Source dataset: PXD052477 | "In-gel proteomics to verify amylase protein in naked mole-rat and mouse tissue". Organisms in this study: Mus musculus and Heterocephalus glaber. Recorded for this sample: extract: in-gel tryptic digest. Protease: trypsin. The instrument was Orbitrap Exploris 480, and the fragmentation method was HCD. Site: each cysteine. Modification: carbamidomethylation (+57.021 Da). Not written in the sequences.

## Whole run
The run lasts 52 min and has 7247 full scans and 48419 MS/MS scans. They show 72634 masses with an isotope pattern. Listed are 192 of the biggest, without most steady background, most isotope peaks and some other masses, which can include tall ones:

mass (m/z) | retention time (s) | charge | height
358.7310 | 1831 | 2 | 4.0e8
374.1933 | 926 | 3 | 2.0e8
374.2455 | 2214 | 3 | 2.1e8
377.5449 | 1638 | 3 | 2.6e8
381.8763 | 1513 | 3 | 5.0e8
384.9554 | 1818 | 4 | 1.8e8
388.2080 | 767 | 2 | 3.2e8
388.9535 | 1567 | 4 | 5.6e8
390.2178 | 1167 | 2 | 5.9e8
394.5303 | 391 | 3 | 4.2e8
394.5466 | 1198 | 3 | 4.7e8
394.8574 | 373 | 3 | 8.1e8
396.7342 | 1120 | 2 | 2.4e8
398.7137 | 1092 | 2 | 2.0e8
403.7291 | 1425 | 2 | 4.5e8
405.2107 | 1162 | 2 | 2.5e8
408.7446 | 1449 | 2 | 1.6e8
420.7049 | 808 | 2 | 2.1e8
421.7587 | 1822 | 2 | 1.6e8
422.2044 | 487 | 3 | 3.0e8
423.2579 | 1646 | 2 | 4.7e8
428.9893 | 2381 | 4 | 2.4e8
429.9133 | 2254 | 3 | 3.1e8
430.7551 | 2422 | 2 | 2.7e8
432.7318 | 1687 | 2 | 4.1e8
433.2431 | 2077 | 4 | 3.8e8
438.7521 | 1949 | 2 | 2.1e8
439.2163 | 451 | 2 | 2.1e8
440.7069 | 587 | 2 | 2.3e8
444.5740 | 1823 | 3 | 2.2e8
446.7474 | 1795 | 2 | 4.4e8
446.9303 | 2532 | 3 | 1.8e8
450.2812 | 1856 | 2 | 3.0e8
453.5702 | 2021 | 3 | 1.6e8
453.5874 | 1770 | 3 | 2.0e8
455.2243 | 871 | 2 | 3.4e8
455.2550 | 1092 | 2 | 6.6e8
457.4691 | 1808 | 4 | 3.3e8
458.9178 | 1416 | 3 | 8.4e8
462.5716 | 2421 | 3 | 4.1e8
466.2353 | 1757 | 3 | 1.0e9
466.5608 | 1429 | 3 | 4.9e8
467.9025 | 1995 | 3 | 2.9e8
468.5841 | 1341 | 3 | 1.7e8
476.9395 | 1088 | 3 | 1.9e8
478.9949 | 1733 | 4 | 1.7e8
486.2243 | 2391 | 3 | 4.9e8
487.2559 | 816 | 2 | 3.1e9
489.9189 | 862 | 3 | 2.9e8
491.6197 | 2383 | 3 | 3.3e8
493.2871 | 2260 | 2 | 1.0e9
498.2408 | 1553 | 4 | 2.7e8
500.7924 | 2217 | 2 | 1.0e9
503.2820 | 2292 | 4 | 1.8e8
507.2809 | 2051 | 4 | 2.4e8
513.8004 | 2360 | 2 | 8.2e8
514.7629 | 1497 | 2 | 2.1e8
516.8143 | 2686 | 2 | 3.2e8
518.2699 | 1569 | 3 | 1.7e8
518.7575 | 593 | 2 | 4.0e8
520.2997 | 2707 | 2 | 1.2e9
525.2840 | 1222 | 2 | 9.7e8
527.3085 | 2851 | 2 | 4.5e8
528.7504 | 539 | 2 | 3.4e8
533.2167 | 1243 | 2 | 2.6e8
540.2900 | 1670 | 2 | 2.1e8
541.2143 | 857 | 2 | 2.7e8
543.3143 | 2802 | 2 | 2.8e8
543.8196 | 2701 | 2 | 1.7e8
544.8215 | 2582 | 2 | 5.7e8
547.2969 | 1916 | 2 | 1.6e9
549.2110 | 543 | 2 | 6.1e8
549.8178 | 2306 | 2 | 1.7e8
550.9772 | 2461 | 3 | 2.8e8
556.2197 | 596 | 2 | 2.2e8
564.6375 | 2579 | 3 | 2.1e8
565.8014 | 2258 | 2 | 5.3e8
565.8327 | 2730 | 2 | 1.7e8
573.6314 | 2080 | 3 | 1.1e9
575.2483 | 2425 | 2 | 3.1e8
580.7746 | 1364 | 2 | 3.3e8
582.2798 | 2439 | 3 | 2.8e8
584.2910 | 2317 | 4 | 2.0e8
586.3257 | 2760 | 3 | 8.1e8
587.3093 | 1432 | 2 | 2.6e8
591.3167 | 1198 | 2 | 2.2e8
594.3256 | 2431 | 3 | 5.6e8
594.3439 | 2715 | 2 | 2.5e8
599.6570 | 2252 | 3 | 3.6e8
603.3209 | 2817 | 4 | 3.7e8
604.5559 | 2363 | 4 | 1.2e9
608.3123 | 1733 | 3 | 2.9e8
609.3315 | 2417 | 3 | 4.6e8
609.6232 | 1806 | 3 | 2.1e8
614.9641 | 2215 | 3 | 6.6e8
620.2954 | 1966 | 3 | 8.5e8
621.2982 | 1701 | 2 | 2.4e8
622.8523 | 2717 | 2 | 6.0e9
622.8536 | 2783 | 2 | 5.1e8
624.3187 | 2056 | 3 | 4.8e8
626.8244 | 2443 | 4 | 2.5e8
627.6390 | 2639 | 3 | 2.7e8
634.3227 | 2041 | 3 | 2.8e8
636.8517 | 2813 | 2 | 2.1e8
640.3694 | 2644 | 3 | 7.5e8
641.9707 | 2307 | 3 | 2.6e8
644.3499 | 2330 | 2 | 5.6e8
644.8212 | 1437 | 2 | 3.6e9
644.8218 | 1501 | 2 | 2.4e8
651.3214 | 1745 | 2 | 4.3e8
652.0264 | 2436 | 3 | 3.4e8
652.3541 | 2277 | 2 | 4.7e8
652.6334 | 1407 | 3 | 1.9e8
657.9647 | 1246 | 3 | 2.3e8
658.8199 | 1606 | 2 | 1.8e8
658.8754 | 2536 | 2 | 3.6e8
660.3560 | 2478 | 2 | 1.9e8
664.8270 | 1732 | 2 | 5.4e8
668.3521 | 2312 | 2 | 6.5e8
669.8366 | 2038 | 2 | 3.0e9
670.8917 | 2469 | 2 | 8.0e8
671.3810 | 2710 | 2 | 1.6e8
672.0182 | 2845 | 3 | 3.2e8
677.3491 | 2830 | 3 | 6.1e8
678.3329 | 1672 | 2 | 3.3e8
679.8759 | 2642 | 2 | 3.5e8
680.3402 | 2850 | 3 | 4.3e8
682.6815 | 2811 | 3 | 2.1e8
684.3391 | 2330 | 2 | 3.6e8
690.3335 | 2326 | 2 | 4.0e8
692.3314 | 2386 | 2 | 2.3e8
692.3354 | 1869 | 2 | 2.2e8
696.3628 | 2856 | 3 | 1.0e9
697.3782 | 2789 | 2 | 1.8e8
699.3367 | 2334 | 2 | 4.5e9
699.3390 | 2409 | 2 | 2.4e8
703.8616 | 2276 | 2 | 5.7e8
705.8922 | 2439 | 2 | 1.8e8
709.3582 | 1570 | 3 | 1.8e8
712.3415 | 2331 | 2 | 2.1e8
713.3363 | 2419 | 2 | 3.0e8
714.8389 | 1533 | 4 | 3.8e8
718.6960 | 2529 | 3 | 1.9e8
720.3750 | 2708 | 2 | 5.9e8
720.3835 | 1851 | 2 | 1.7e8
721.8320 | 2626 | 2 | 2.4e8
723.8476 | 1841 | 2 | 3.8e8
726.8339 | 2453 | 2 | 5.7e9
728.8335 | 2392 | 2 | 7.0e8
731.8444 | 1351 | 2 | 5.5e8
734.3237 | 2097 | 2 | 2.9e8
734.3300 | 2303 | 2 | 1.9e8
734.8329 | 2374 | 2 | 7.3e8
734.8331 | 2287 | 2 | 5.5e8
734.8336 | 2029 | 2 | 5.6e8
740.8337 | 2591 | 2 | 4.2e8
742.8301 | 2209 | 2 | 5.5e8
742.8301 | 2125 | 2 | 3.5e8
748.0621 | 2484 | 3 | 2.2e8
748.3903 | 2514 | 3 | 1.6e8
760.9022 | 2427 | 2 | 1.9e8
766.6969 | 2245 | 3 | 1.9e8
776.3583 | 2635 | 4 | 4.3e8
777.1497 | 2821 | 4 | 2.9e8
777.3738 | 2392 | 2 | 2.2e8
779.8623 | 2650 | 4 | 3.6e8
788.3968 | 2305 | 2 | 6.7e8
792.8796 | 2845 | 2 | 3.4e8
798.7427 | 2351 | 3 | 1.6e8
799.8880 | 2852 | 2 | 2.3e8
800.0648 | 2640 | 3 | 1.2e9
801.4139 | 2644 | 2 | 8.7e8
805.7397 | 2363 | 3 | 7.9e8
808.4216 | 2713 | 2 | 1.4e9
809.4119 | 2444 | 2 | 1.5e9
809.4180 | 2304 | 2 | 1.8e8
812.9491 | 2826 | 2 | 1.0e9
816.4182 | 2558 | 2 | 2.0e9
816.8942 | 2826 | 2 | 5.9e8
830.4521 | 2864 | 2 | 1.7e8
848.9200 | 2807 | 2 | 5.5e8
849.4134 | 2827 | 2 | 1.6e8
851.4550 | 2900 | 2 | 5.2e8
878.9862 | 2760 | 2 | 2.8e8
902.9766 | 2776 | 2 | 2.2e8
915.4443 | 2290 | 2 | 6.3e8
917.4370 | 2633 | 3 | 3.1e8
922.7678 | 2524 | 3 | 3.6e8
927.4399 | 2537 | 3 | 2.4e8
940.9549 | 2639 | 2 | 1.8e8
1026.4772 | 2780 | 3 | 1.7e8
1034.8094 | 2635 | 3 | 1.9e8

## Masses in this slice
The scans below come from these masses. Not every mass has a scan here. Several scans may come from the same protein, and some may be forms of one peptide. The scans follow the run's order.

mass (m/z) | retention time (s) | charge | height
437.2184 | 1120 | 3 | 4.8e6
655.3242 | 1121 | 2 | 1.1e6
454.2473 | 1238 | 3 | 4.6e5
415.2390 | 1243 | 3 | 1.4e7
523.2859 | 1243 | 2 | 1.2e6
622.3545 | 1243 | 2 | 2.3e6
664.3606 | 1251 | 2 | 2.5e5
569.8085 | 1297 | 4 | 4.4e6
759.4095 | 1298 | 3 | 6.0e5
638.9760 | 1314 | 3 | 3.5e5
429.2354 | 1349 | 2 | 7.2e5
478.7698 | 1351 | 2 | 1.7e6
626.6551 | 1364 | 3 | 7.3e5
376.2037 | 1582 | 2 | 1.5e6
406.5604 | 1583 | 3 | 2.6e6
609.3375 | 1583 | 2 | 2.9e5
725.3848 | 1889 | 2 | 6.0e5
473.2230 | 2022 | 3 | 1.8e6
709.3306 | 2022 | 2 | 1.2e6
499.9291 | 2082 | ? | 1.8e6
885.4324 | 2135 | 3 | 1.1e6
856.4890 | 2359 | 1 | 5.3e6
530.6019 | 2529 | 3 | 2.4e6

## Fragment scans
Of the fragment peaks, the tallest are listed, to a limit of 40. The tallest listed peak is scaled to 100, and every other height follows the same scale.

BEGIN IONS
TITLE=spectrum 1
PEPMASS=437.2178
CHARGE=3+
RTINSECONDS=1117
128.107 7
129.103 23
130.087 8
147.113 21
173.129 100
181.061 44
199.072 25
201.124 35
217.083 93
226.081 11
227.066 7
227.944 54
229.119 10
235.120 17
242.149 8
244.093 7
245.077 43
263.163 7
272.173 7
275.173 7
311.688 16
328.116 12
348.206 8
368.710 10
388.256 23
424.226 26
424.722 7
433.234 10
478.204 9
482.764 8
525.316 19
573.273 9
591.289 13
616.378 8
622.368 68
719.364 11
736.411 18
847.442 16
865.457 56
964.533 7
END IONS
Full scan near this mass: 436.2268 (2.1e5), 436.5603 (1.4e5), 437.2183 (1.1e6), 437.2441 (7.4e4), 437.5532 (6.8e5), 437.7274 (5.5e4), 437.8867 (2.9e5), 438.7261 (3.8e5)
Leading candidate: DETVENPHLQK
Conf.: 99%
Fragment matches:
m/z 129.103: y1-H2O+
m/z 130.087: y1-NH3+
m/z 147.113: y1+
m/z 173.129: internal TV-CO
m/z 201.124: internal TV
m/z 217.083: a2+
m/z 226.081: internal EN-H2O
m/z 227.066: b2-H2O+
m/z 229.119: internal VE
m/z 235.120: internal PH
m/z 242.149: internal LQ
m/z 244.093: internal EN
m/z 245.077: b2+
m/z 263.163: y4++
m/z 275.173: y2+
m/z 311.688: y5++
m/z 328.116: b3-H2O+
m/z 348.206: internal PHL
m/z 368.710: y6++
m/z 388.256: y3+
m/z 424.226: y7-H2O++
m/z 424.722: y7-NH3++
m/z 433.234: y7++
m/z 478.204: internal ENPH
m/z 482.764: y8++
m/z 525.316: y4+
m/z 573.273: b10-H2O++
m/z 622.368: y5+
m/z 736.411: y6+
m/z 847.442: y7-H2O+
m/z 865.457: y7+
m/z 964.533: y8+

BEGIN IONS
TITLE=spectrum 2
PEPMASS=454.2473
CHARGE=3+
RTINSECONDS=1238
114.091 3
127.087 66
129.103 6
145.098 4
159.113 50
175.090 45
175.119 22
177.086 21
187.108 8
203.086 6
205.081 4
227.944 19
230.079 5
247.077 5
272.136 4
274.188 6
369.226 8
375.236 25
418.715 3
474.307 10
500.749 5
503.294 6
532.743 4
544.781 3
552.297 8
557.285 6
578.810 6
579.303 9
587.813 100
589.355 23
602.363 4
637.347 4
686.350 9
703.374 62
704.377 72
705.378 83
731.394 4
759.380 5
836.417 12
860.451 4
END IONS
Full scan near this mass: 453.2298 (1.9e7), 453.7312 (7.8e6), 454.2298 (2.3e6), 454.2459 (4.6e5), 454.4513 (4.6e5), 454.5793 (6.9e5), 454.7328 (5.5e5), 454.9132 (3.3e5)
Leading candidate: SVASREEVTINR
Conf.: 99%
Fragment matches:
m/z 159.113: a2+
m/z 175.119: y1+
m/z 187.108: b2+
m/z 272.136: y2-NH3+
m/z 503.294: y4+
m/z 552.297: y9++
m/z 578.810: y10-H2O++
m/z 579.303: y10-NH3++
m/z 587.813: y10++
m/z 602.363: y5+
m/z 637.347: y11++
m/z 860.451: y7+

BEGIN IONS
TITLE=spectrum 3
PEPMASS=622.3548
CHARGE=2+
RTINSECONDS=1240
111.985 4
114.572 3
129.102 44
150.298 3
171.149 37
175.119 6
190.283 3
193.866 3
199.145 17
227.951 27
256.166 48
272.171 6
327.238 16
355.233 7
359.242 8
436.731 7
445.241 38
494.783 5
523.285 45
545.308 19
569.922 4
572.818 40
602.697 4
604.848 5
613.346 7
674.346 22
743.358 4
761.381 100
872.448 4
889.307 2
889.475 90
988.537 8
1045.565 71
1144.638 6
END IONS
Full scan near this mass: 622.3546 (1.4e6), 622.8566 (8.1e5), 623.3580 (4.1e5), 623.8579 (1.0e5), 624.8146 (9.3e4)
Leading candidate: VVGVKSEGEIAR
Conf.: 99%
Fragment matches:
m/z 171.149: a2+
m/z 175.119: y1+
m/z 199.145: b2+
m/z 256.166: b3+
m/z 327.238: a4+
m/z 355.233: b4+
m/z 359.242: y3+
m/z 436.731: y8-NH3++
m/z 445.241: y8++
m/z 494.783: y9++
m/z 523.285: y10++
m/z 545.308: y5+
m/z 572.818: y11++
m/z 613.346: parent-H2O++
m/z 674.346: y6+
m/z 743.358: y7-H2O+
m/z 761.381: y7+
m/z 872.448: y8-NH3+
m/z 889.475: y8+
m/z 988.537: y9+
m/z 1045.565: y10+
m/z 1144.638: y11+

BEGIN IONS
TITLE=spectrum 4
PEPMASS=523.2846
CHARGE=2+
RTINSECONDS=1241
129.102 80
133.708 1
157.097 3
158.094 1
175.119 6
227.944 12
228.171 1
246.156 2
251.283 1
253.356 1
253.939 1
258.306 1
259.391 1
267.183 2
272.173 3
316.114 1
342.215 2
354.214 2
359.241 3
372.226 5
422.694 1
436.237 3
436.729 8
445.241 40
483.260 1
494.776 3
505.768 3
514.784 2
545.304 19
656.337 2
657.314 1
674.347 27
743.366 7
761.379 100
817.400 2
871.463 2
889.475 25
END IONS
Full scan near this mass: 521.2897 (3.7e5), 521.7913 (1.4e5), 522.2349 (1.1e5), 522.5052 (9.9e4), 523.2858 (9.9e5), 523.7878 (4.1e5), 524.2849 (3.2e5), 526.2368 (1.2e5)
Relative to scan 3, this peptide measures about 198.14 Da lighter. The two peak together, so the shorter may have broken off the longer in the ion source. Recurring here: scan 3's y1+, y3+, y5+, y6+, y7+, y8+, y8++ and y9++. Moved by the same mass: scan 3's b4+ to 157.097 (b2+ here).
Leading candidate: GVKSEGEIAR
Conf.: 99%
Fragment matches:
m/z 129.102: a2+
m/z 157.097: b2+
m/z 158.094: y1-NH3+
m/z 175.119: y1+
m/z 228.171: internal VK
m/z 246.156: y2+
m/z 267.183: b3-H2O+
m/z 316.114: internal EGE
m/z 342.215: y3-NH3+
m/z 354.214: b4-H2O+
m/z 359.241: y3+
m/z 372.226: b4+
m/z 436.729: y8-NH3++
m/z 445.241: y8++
m/z 483.260: b5-H2O+
m/z 494.776: y9++
m/z 545.304: y5+
m/z 656.337: y6-H2O+
m/z 674.347: y6+
m/z 743.366: y7-H2O+
m/z 761.379: y7+
m/z 889.475: y8+

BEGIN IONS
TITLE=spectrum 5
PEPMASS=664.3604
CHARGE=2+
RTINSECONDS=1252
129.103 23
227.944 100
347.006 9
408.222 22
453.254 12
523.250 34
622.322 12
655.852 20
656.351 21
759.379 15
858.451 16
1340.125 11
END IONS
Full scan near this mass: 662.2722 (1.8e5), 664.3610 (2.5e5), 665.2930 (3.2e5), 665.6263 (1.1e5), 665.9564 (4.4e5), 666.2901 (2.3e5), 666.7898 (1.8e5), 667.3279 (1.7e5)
Leading candidate: QNKVVHVN[Deamidated]GFGK
Conf.: 90%
Fragment matches:
m/z 129.103: y1-H2O+
m/z 408.222: y4+
m/z 453.254: b4-NH3+
m/z 523.250: y5+
m/z 622.322: y6+
m/z 655.852: parent-NH3++
m/z 656.351: parent-NH3++ isotope
m/z 759.379: y7+
m/z 858.451: y8+

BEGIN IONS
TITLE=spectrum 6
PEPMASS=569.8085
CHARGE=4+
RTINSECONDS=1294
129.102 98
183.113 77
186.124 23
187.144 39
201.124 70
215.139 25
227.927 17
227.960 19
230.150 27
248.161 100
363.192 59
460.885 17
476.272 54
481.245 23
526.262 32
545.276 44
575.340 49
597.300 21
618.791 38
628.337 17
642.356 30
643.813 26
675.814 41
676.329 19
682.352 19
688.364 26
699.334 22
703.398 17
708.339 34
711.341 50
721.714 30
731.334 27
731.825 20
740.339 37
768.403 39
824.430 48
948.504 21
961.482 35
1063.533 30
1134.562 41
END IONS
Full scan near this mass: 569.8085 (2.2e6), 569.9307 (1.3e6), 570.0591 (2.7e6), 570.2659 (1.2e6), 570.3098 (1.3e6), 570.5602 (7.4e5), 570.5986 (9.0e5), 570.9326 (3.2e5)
Leading candidate: ITGKNQVTATKADGSTQVIDTK
Conf.: 99%
Fragment matches:
m/z 129.102: y1-H2O+
m/z 187.144: a2+
m/z 215.139: b2+
m/z 230.150: y2-H2O+
m/z 248.161: y2+
m/z 363.192: y3+
m/z 476.272: y4+
m/z 575.340: y5+
m/z 642.356: b6+
m/z 682.352: y13++
m/z 703.398: y6+
m/z 721.714: y21+++
m/z 768.403: y15++
m/z 948.504: y9+
m/z 1063.533: y10+
m/z 1134.562: y11+
Probable second peptide in the scan: EVENM[Oxidation]GAHLNAYSTR (3+), giving y4+ 526.262, y5+ 597.300, y6+ 711.341, y7+ 824.430, y8+ 961.482

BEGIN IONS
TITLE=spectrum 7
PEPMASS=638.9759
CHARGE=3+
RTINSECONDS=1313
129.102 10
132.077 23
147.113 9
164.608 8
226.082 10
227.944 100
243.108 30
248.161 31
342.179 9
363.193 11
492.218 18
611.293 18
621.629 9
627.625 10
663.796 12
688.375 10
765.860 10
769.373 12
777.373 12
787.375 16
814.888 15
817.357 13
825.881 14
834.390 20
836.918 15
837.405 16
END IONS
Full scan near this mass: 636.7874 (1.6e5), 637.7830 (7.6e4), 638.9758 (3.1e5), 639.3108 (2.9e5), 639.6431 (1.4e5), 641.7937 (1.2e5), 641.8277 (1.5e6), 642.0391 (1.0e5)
Leading candidate: NQVTATKADGSTQVIDTK and a calcium ion in place of two protons (+37.947 Da), position not fixed by the fragments
Conf.: 40%
Also possible: something unlisted - 60%
Fragment matches:
m/z 129.102: y1-H2O+
m/z 147.113: y1+
m/z 226.082: b2-NH3+
m/z 243.108: b2+
m/z 248.161: y2+
m/z 342.179: b3+
m/z 363.193: y3+
m/z 787.375: y15++
m/z 825.881: b16-NH3++
m/z 834.390: b16++
m/z 836.918: y16++

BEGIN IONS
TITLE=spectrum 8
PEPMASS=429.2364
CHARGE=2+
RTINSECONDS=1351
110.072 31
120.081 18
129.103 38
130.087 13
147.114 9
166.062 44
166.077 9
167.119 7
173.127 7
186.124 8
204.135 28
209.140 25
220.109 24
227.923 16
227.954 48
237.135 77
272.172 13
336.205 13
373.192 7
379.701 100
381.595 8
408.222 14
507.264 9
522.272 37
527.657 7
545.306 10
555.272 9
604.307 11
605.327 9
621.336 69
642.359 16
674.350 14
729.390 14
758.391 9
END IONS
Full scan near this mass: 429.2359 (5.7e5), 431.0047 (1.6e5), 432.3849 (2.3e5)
Leading candidate: VHVNGFGK
Conf.: 99%
Fragment matches:
m/z 110.072: immonium H
m/z 120.081: immonium F
m/z 129.103: y1-H2O+
m/z 130.087: y1-NH3+
m/z 147.114: y1+
m/z 186.124: y2-H2O+
m/z 204.135: y2+
m/z 209.140: a2+
m/z 237.135: b2+
m/z 336.205: b3+
m/z 379.701: y7++
m/z 408.222: y4+
m/z 507.264: b5+
m/z 522.272: y5+
m/z 604.307: y6-NH3+
m/z 621.336: y6+
m/z 758.391: y7+

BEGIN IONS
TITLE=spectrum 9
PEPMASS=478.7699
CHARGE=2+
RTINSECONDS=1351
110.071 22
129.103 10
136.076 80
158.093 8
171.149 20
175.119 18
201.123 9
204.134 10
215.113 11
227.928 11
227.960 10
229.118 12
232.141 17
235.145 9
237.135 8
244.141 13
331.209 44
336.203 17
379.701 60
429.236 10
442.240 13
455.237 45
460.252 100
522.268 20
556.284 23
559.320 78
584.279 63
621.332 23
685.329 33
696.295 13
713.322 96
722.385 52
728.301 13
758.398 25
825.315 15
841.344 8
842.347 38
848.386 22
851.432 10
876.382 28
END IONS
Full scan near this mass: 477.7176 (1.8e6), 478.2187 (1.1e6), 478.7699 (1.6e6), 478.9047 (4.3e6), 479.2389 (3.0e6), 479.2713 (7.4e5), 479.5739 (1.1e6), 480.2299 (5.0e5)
Compared with scan 8, the neutral mass is about 99.07 Da heavier. The two peak together, so the shorter may have broken off the longer in the ion source. The peaks in common include scan 8's y2+, y5+, y6+, y7+ and y7++. Shifted by that mass: that scan's b2+ to 336.203 (b3+ here).
Leading candidate: VVHVNGFGK
Conf.: 99%
Fragment matches:
m/z 110.071: immonium H
m/z 129.103: y1-H2O+
m/z 171.149: a2+
m/z 204.134: y2+
m/z 336.203: b3+
m/z 379.701: y7++
m/z 429.236: y8++
m/z 522.268: y5+
m/z 621.332: y6+
m/z 758.398: y7+

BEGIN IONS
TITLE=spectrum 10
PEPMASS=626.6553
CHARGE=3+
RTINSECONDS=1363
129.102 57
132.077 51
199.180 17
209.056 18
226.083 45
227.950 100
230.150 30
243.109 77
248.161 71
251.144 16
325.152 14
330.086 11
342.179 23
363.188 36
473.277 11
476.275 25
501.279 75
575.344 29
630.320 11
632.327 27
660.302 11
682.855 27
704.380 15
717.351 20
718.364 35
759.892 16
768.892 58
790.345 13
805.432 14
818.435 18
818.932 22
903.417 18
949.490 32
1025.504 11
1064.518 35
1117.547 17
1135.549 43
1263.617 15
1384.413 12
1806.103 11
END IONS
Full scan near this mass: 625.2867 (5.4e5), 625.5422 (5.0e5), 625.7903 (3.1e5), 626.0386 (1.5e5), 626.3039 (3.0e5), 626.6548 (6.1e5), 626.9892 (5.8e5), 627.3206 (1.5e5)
Relative to scan 6, the neutral mass is about 398.26 Da lighter. The peaks in common include that scan's y2+, y3+, y4+ and y5+.
Leading candidate: NQVTATKADGSTQ[Deamidated]VIDTK
Conf.: 99%
Fragment matches:
m/z 129.102: y1-H2O+
m/z 226.083: b2-NH3+
m/z 230.150: y2-H2O+
m/z 243.109: b2+
m/z 248.161: y2+
m/z 325.152: b3-NH3+
m/z 342.179: b3+
m/z 363.188: y3+
m/z 476.275: y4+
m/z 575.344: y5+
m/z 632.327: y12++
m/z 682.855: y13++
m/z 704.380: y6+
m/z 718.364: y14++
m/z 759.892: y15-H2O++
m/z 768.892: y15++
m/z 805.432: y7+
m/z 818.435: y16++
m/z 818.932: y16++ isotope
m/z 949.490: y9+
m/z 1064.518: y10+
m/z 1117.547: y11-H2O+
m/z 1135.549: y11+

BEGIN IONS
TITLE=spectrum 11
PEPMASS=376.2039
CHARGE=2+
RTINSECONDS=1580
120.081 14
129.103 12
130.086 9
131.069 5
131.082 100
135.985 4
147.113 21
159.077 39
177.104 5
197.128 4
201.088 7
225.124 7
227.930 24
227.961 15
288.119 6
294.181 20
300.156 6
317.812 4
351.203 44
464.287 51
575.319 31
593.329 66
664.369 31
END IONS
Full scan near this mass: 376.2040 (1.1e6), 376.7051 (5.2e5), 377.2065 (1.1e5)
Leading candidate: SAQ[Deamidated]LGFK
Conf.: 99%
Fragment matches:
m/z 120.081: immonium F
m/z 129.103: y1-H2O+
m/z 130.086: y1-NH3+
m/z 131.082: a2+
m/z 147.113: y1+
m/z 159.077: b2+
m/z 201.088: internal AQ[Deamidated]
m/z 288.119: b3+
m/z 294.181: y2+
m/z 300.156: internal Q[Deamidated]LG
m/z 351.203: y3+
m/z 464.287: y4+
m/z 593.329: y5+
m/z 664.369: y6+

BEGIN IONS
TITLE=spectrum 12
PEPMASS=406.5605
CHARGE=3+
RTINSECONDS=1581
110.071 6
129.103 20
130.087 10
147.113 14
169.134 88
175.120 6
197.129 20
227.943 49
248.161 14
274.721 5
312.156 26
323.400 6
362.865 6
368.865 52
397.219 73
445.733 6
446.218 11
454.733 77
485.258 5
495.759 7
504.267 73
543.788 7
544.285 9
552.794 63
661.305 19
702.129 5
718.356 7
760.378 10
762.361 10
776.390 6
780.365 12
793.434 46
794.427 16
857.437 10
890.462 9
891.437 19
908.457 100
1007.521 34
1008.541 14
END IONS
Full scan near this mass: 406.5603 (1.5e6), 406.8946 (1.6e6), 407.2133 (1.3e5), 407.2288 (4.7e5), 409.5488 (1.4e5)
Leading candidate: IPVN[Deamidated]NRFQTK
Conf.: 98%
Fragment matches:
m/z 129.103: y1-H2O+
m/z 130.087: y1-NH3+
m/z 147.113: y1+
m/z 169.134: internal PV-CO
m/z 197.129: internal PV
m/z 248.161: y2+
m/z 312.156: internal PVN[Deamidated]
m/z 368.865: y9+++
m/z 397.219: y6++
m/z 446.218: y7-NH3++
m/z 454.733: y7++
m/z 495.759: y8-NH3++
m/z 504.267: y8++
m/z 543.788: y9-H2O++
m/z 544.285: y9-NH3++
m/z 552.794: y9++
m/z 793.434: y6+
m/z 891.437: y7-NH3+
m/z 908.457: y7+
m/z 1007.521: y8+

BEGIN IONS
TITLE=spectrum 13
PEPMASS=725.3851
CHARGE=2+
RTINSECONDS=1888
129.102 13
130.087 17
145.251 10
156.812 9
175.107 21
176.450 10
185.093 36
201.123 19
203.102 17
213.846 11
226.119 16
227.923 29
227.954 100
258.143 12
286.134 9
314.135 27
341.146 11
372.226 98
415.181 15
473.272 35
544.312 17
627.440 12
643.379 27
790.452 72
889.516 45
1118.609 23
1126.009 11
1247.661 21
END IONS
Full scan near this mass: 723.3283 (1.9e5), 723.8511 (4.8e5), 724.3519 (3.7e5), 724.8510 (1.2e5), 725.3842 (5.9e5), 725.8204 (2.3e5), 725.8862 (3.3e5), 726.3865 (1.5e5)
Leading candidate: TTETQVFVATPQK
Conf.: 99%
Fragment matches:
m/z 129.102: y1-H2O+
m/z 130.087: y1-NH3+
m/z 175.107: a2+
m/z 185.093: b2-H2O+
m/z 203.102: b2+
m/z 226.119: internal PQ
m/z 258.143: y2-NH3+
m/z 314.135: b3-H2O+
m/z 372.226: y3+
m/z 415.181: b4-H2O+
m/z 473.272: y4+
m/z 544.312: y5+
m/z 643.379: y6+
m/z 790.452: y7+
m/z 889.516: y8+
m/z 1118.609: y10+
m/z 1247.661: y11+

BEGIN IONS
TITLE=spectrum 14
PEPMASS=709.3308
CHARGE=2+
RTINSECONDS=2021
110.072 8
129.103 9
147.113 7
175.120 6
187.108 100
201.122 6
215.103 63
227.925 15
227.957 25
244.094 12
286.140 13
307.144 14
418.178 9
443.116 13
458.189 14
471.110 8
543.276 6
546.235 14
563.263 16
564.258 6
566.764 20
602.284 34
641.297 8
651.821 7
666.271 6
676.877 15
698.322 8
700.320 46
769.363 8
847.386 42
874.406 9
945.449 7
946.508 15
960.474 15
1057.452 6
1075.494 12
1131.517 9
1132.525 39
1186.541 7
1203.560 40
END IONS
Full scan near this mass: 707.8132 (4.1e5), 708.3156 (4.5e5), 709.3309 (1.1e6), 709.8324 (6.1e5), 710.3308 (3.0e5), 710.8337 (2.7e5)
Leading candidate: DVAGDIFHQQCK
Conf.: 99%
Fragment matches:
m/z 110.072: immonium H
m/z 129.103: y1-H2O+
m/z 147.113: y1+
m/z 187.108: a2+
m/z 215.103: b2+
m/z 244.094: internal AGD
m/z 286.140: b3+
m/z 307.144: y2+
m/z 418.178: y3-NH3+
m/z 458.189: b5+
m/z 546.235: y4-NH3+
m/z 563.263: y4+
m/z 566.764: y9++
m/z 602.284: y10++
m/z 651.821: y11++
m/z 700.320: y5+
m/z 847.386: y6+
m/z 960.474: y7+
m/z 1075.494: y8+
m/z 1132.525: y9+
m/z 1186.541: y10-NH3+
m/z 1203.560: y10+

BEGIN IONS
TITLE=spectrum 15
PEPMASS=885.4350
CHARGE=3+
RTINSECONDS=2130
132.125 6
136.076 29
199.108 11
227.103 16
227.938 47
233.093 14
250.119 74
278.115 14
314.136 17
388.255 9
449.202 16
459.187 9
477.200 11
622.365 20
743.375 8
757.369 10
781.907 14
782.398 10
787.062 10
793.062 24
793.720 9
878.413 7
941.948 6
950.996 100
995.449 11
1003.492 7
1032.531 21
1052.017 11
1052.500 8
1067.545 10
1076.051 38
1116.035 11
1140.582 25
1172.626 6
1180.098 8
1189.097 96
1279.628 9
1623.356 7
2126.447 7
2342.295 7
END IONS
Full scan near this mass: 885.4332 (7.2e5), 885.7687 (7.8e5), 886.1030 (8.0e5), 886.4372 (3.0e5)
Leading candidate: NYPESYPQLPRDETVENPHLQK
Conf.: 90%
Fragment matches:
m/z 136.076: immonium Y
m/z 199.108: internal PE-CO
m/z 227.103: internal PE
m/z 250.119: a2+
m/z 278.115: b2+
m/z 314.136: internal PES
m/z 388.255: y3+
m/z 477.200: internal YPES
m/z 622.365: y5+
m/z 781.907: y13++
m/z 793.062: y20+++
m/z 950.996: y16++
m/z 1032.531: y17++
m/z 1067.545: y18-NH3++
m/z 1076.051: y18++
m/z 1140.582: y19++
m/z 1180.098: y20-H2O++
m/z 1189.097: y20++

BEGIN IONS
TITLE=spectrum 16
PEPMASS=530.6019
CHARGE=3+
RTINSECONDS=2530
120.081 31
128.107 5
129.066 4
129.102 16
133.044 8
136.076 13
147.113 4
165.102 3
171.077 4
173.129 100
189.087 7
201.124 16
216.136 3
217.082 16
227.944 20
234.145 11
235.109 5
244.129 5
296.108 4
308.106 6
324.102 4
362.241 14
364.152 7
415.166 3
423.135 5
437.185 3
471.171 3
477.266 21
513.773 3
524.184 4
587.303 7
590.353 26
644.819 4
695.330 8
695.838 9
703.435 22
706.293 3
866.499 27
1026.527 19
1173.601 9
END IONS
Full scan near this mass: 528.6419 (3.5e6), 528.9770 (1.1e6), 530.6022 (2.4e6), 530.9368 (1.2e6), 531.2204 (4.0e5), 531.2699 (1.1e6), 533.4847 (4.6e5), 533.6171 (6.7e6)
Leading candidate: TVTDFCYLLDKSK
Conf.: 99%
Fragment matches:
m/z 120.081: immonium F
m/z 129.102: y1-H2O+
m/z 133.044: immonium C(cam)
m/z 136.076: immonium Y
m/z 147.113: y1+
m/z 173.129: a2+
m/z 189.087: internal TD-CO
m/z 201.124: b2+
m/z 216.136: y2-H2O+
m/z 217.082: internal TD
m/z 234.145: y2+
m/z 244.129: internal DK
m/z 296.108: internal CY-CO
m/z 308.106: internal FC
m/z 324.102: internal CY
m/z 362.241: y3+
m/z 364.152: internal TDF
m/z 423.135: internal DFC
m/z 437.185: internal CYL
m/z 471.171: internal FCY
m/z 477.266: y4+
m/z 513.773: y8++
m/z 524.184: internal TDFC
m/z 587.303: y9++
m/z 590.353: y5+
m/z 644.819: y10++
m/z 703.435: y6+
m/z 706.293: b6-H2O+
m/z 866.499: y7+
m/z 1026.527: y8+
m/z 1173.601: y9+

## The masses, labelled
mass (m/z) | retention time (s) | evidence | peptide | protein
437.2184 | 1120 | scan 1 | DETVENPHLQK | Scai
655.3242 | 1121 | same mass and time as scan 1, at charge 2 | DETVENPHLQK | Scai
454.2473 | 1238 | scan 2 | SVASREEVTINR | Hars2
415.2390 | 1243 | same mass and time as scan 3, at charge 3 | VVGVKSEGEIAR | Gdi2
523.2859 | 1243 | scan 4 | GVKSEGEIAR | Gdi2
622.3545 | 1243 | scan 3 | VVGVKSEGEIAR | Gdi2
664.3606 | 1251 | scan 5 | QNKVVHVN[Deamidated]GFGK | Dld
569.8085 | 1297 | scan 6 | ITGKNQVTATKADGSTQVIDTK | Dld
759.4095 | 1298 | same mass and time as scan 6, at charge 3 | ITGKNQVTATKADGSTQVIDTK | Dld
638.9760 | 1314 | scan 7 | NQVTATKADGSTQVIDTK plus a calcium ion in place of two protons (+37.947 Da), site not determined (only a guess) | Dld, if the peptide is right
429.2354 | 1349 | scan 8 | VHVNGFGK | Dld
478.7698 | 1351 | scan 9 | VVHVNGFGK | Dld
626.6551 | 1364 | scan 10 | NQVTATKADGSTQ[Deamidated]VIDTK | Dld
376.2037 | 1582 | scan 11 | SAQ[Deamidated]LGFK | Dld
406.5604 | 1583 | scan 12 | IPVN[Deamidated]NRFQTK | Dld
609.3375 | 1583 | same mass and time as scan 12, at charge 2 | IPVN[Deamidated]NRFQTK | Dld
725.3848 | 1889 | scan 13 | TTETQVFVATPQK | Hars2
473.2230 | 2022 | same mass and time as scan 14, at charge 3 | DVAGDIFHQQCK | G6pdx
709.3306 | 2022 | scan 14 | DVAGDIFHQQCK | G6pdx
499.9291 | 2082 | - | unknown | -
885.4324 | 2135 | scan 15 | NYPESYPQLPRDETVENPHLQK | Scai
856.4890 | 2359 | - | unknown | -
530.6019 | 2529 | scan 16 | TVTDFCYLLDKSK | Scai

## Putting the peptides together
- Scans 1, 15 and 16: 3 peptides of Protein SCAI (Scai, Q8C8N2, Mus musculus). These scans cover residues 58-70 and 562-583 of its 606 residues.
- Scans 2 and 13: 2 peptides of Histidine--tRNA ligase, mitochondrial (Hars2, Q99KK9, Mus musculus). These scans cover residues 406-418 and 480-491 of its 505 residues.
- Scans 3 and 4: 2 peptides of Rab GDP dissociation inhibitor beta (Gdi2, Q61598, Mus musculus). These scans cover residues 265-276 of its 445 residues.
- Scans 5, 6, 8, 9, 10, 11 and 12: 7 peptides of Dihydrolipoyl dehydrogenase, mitochondrial (Dld, O08749, Mus musculus). These scans cover residues 60-66, 144-177 and 337-346 of its 509 residues. Scan 7 may belong here too.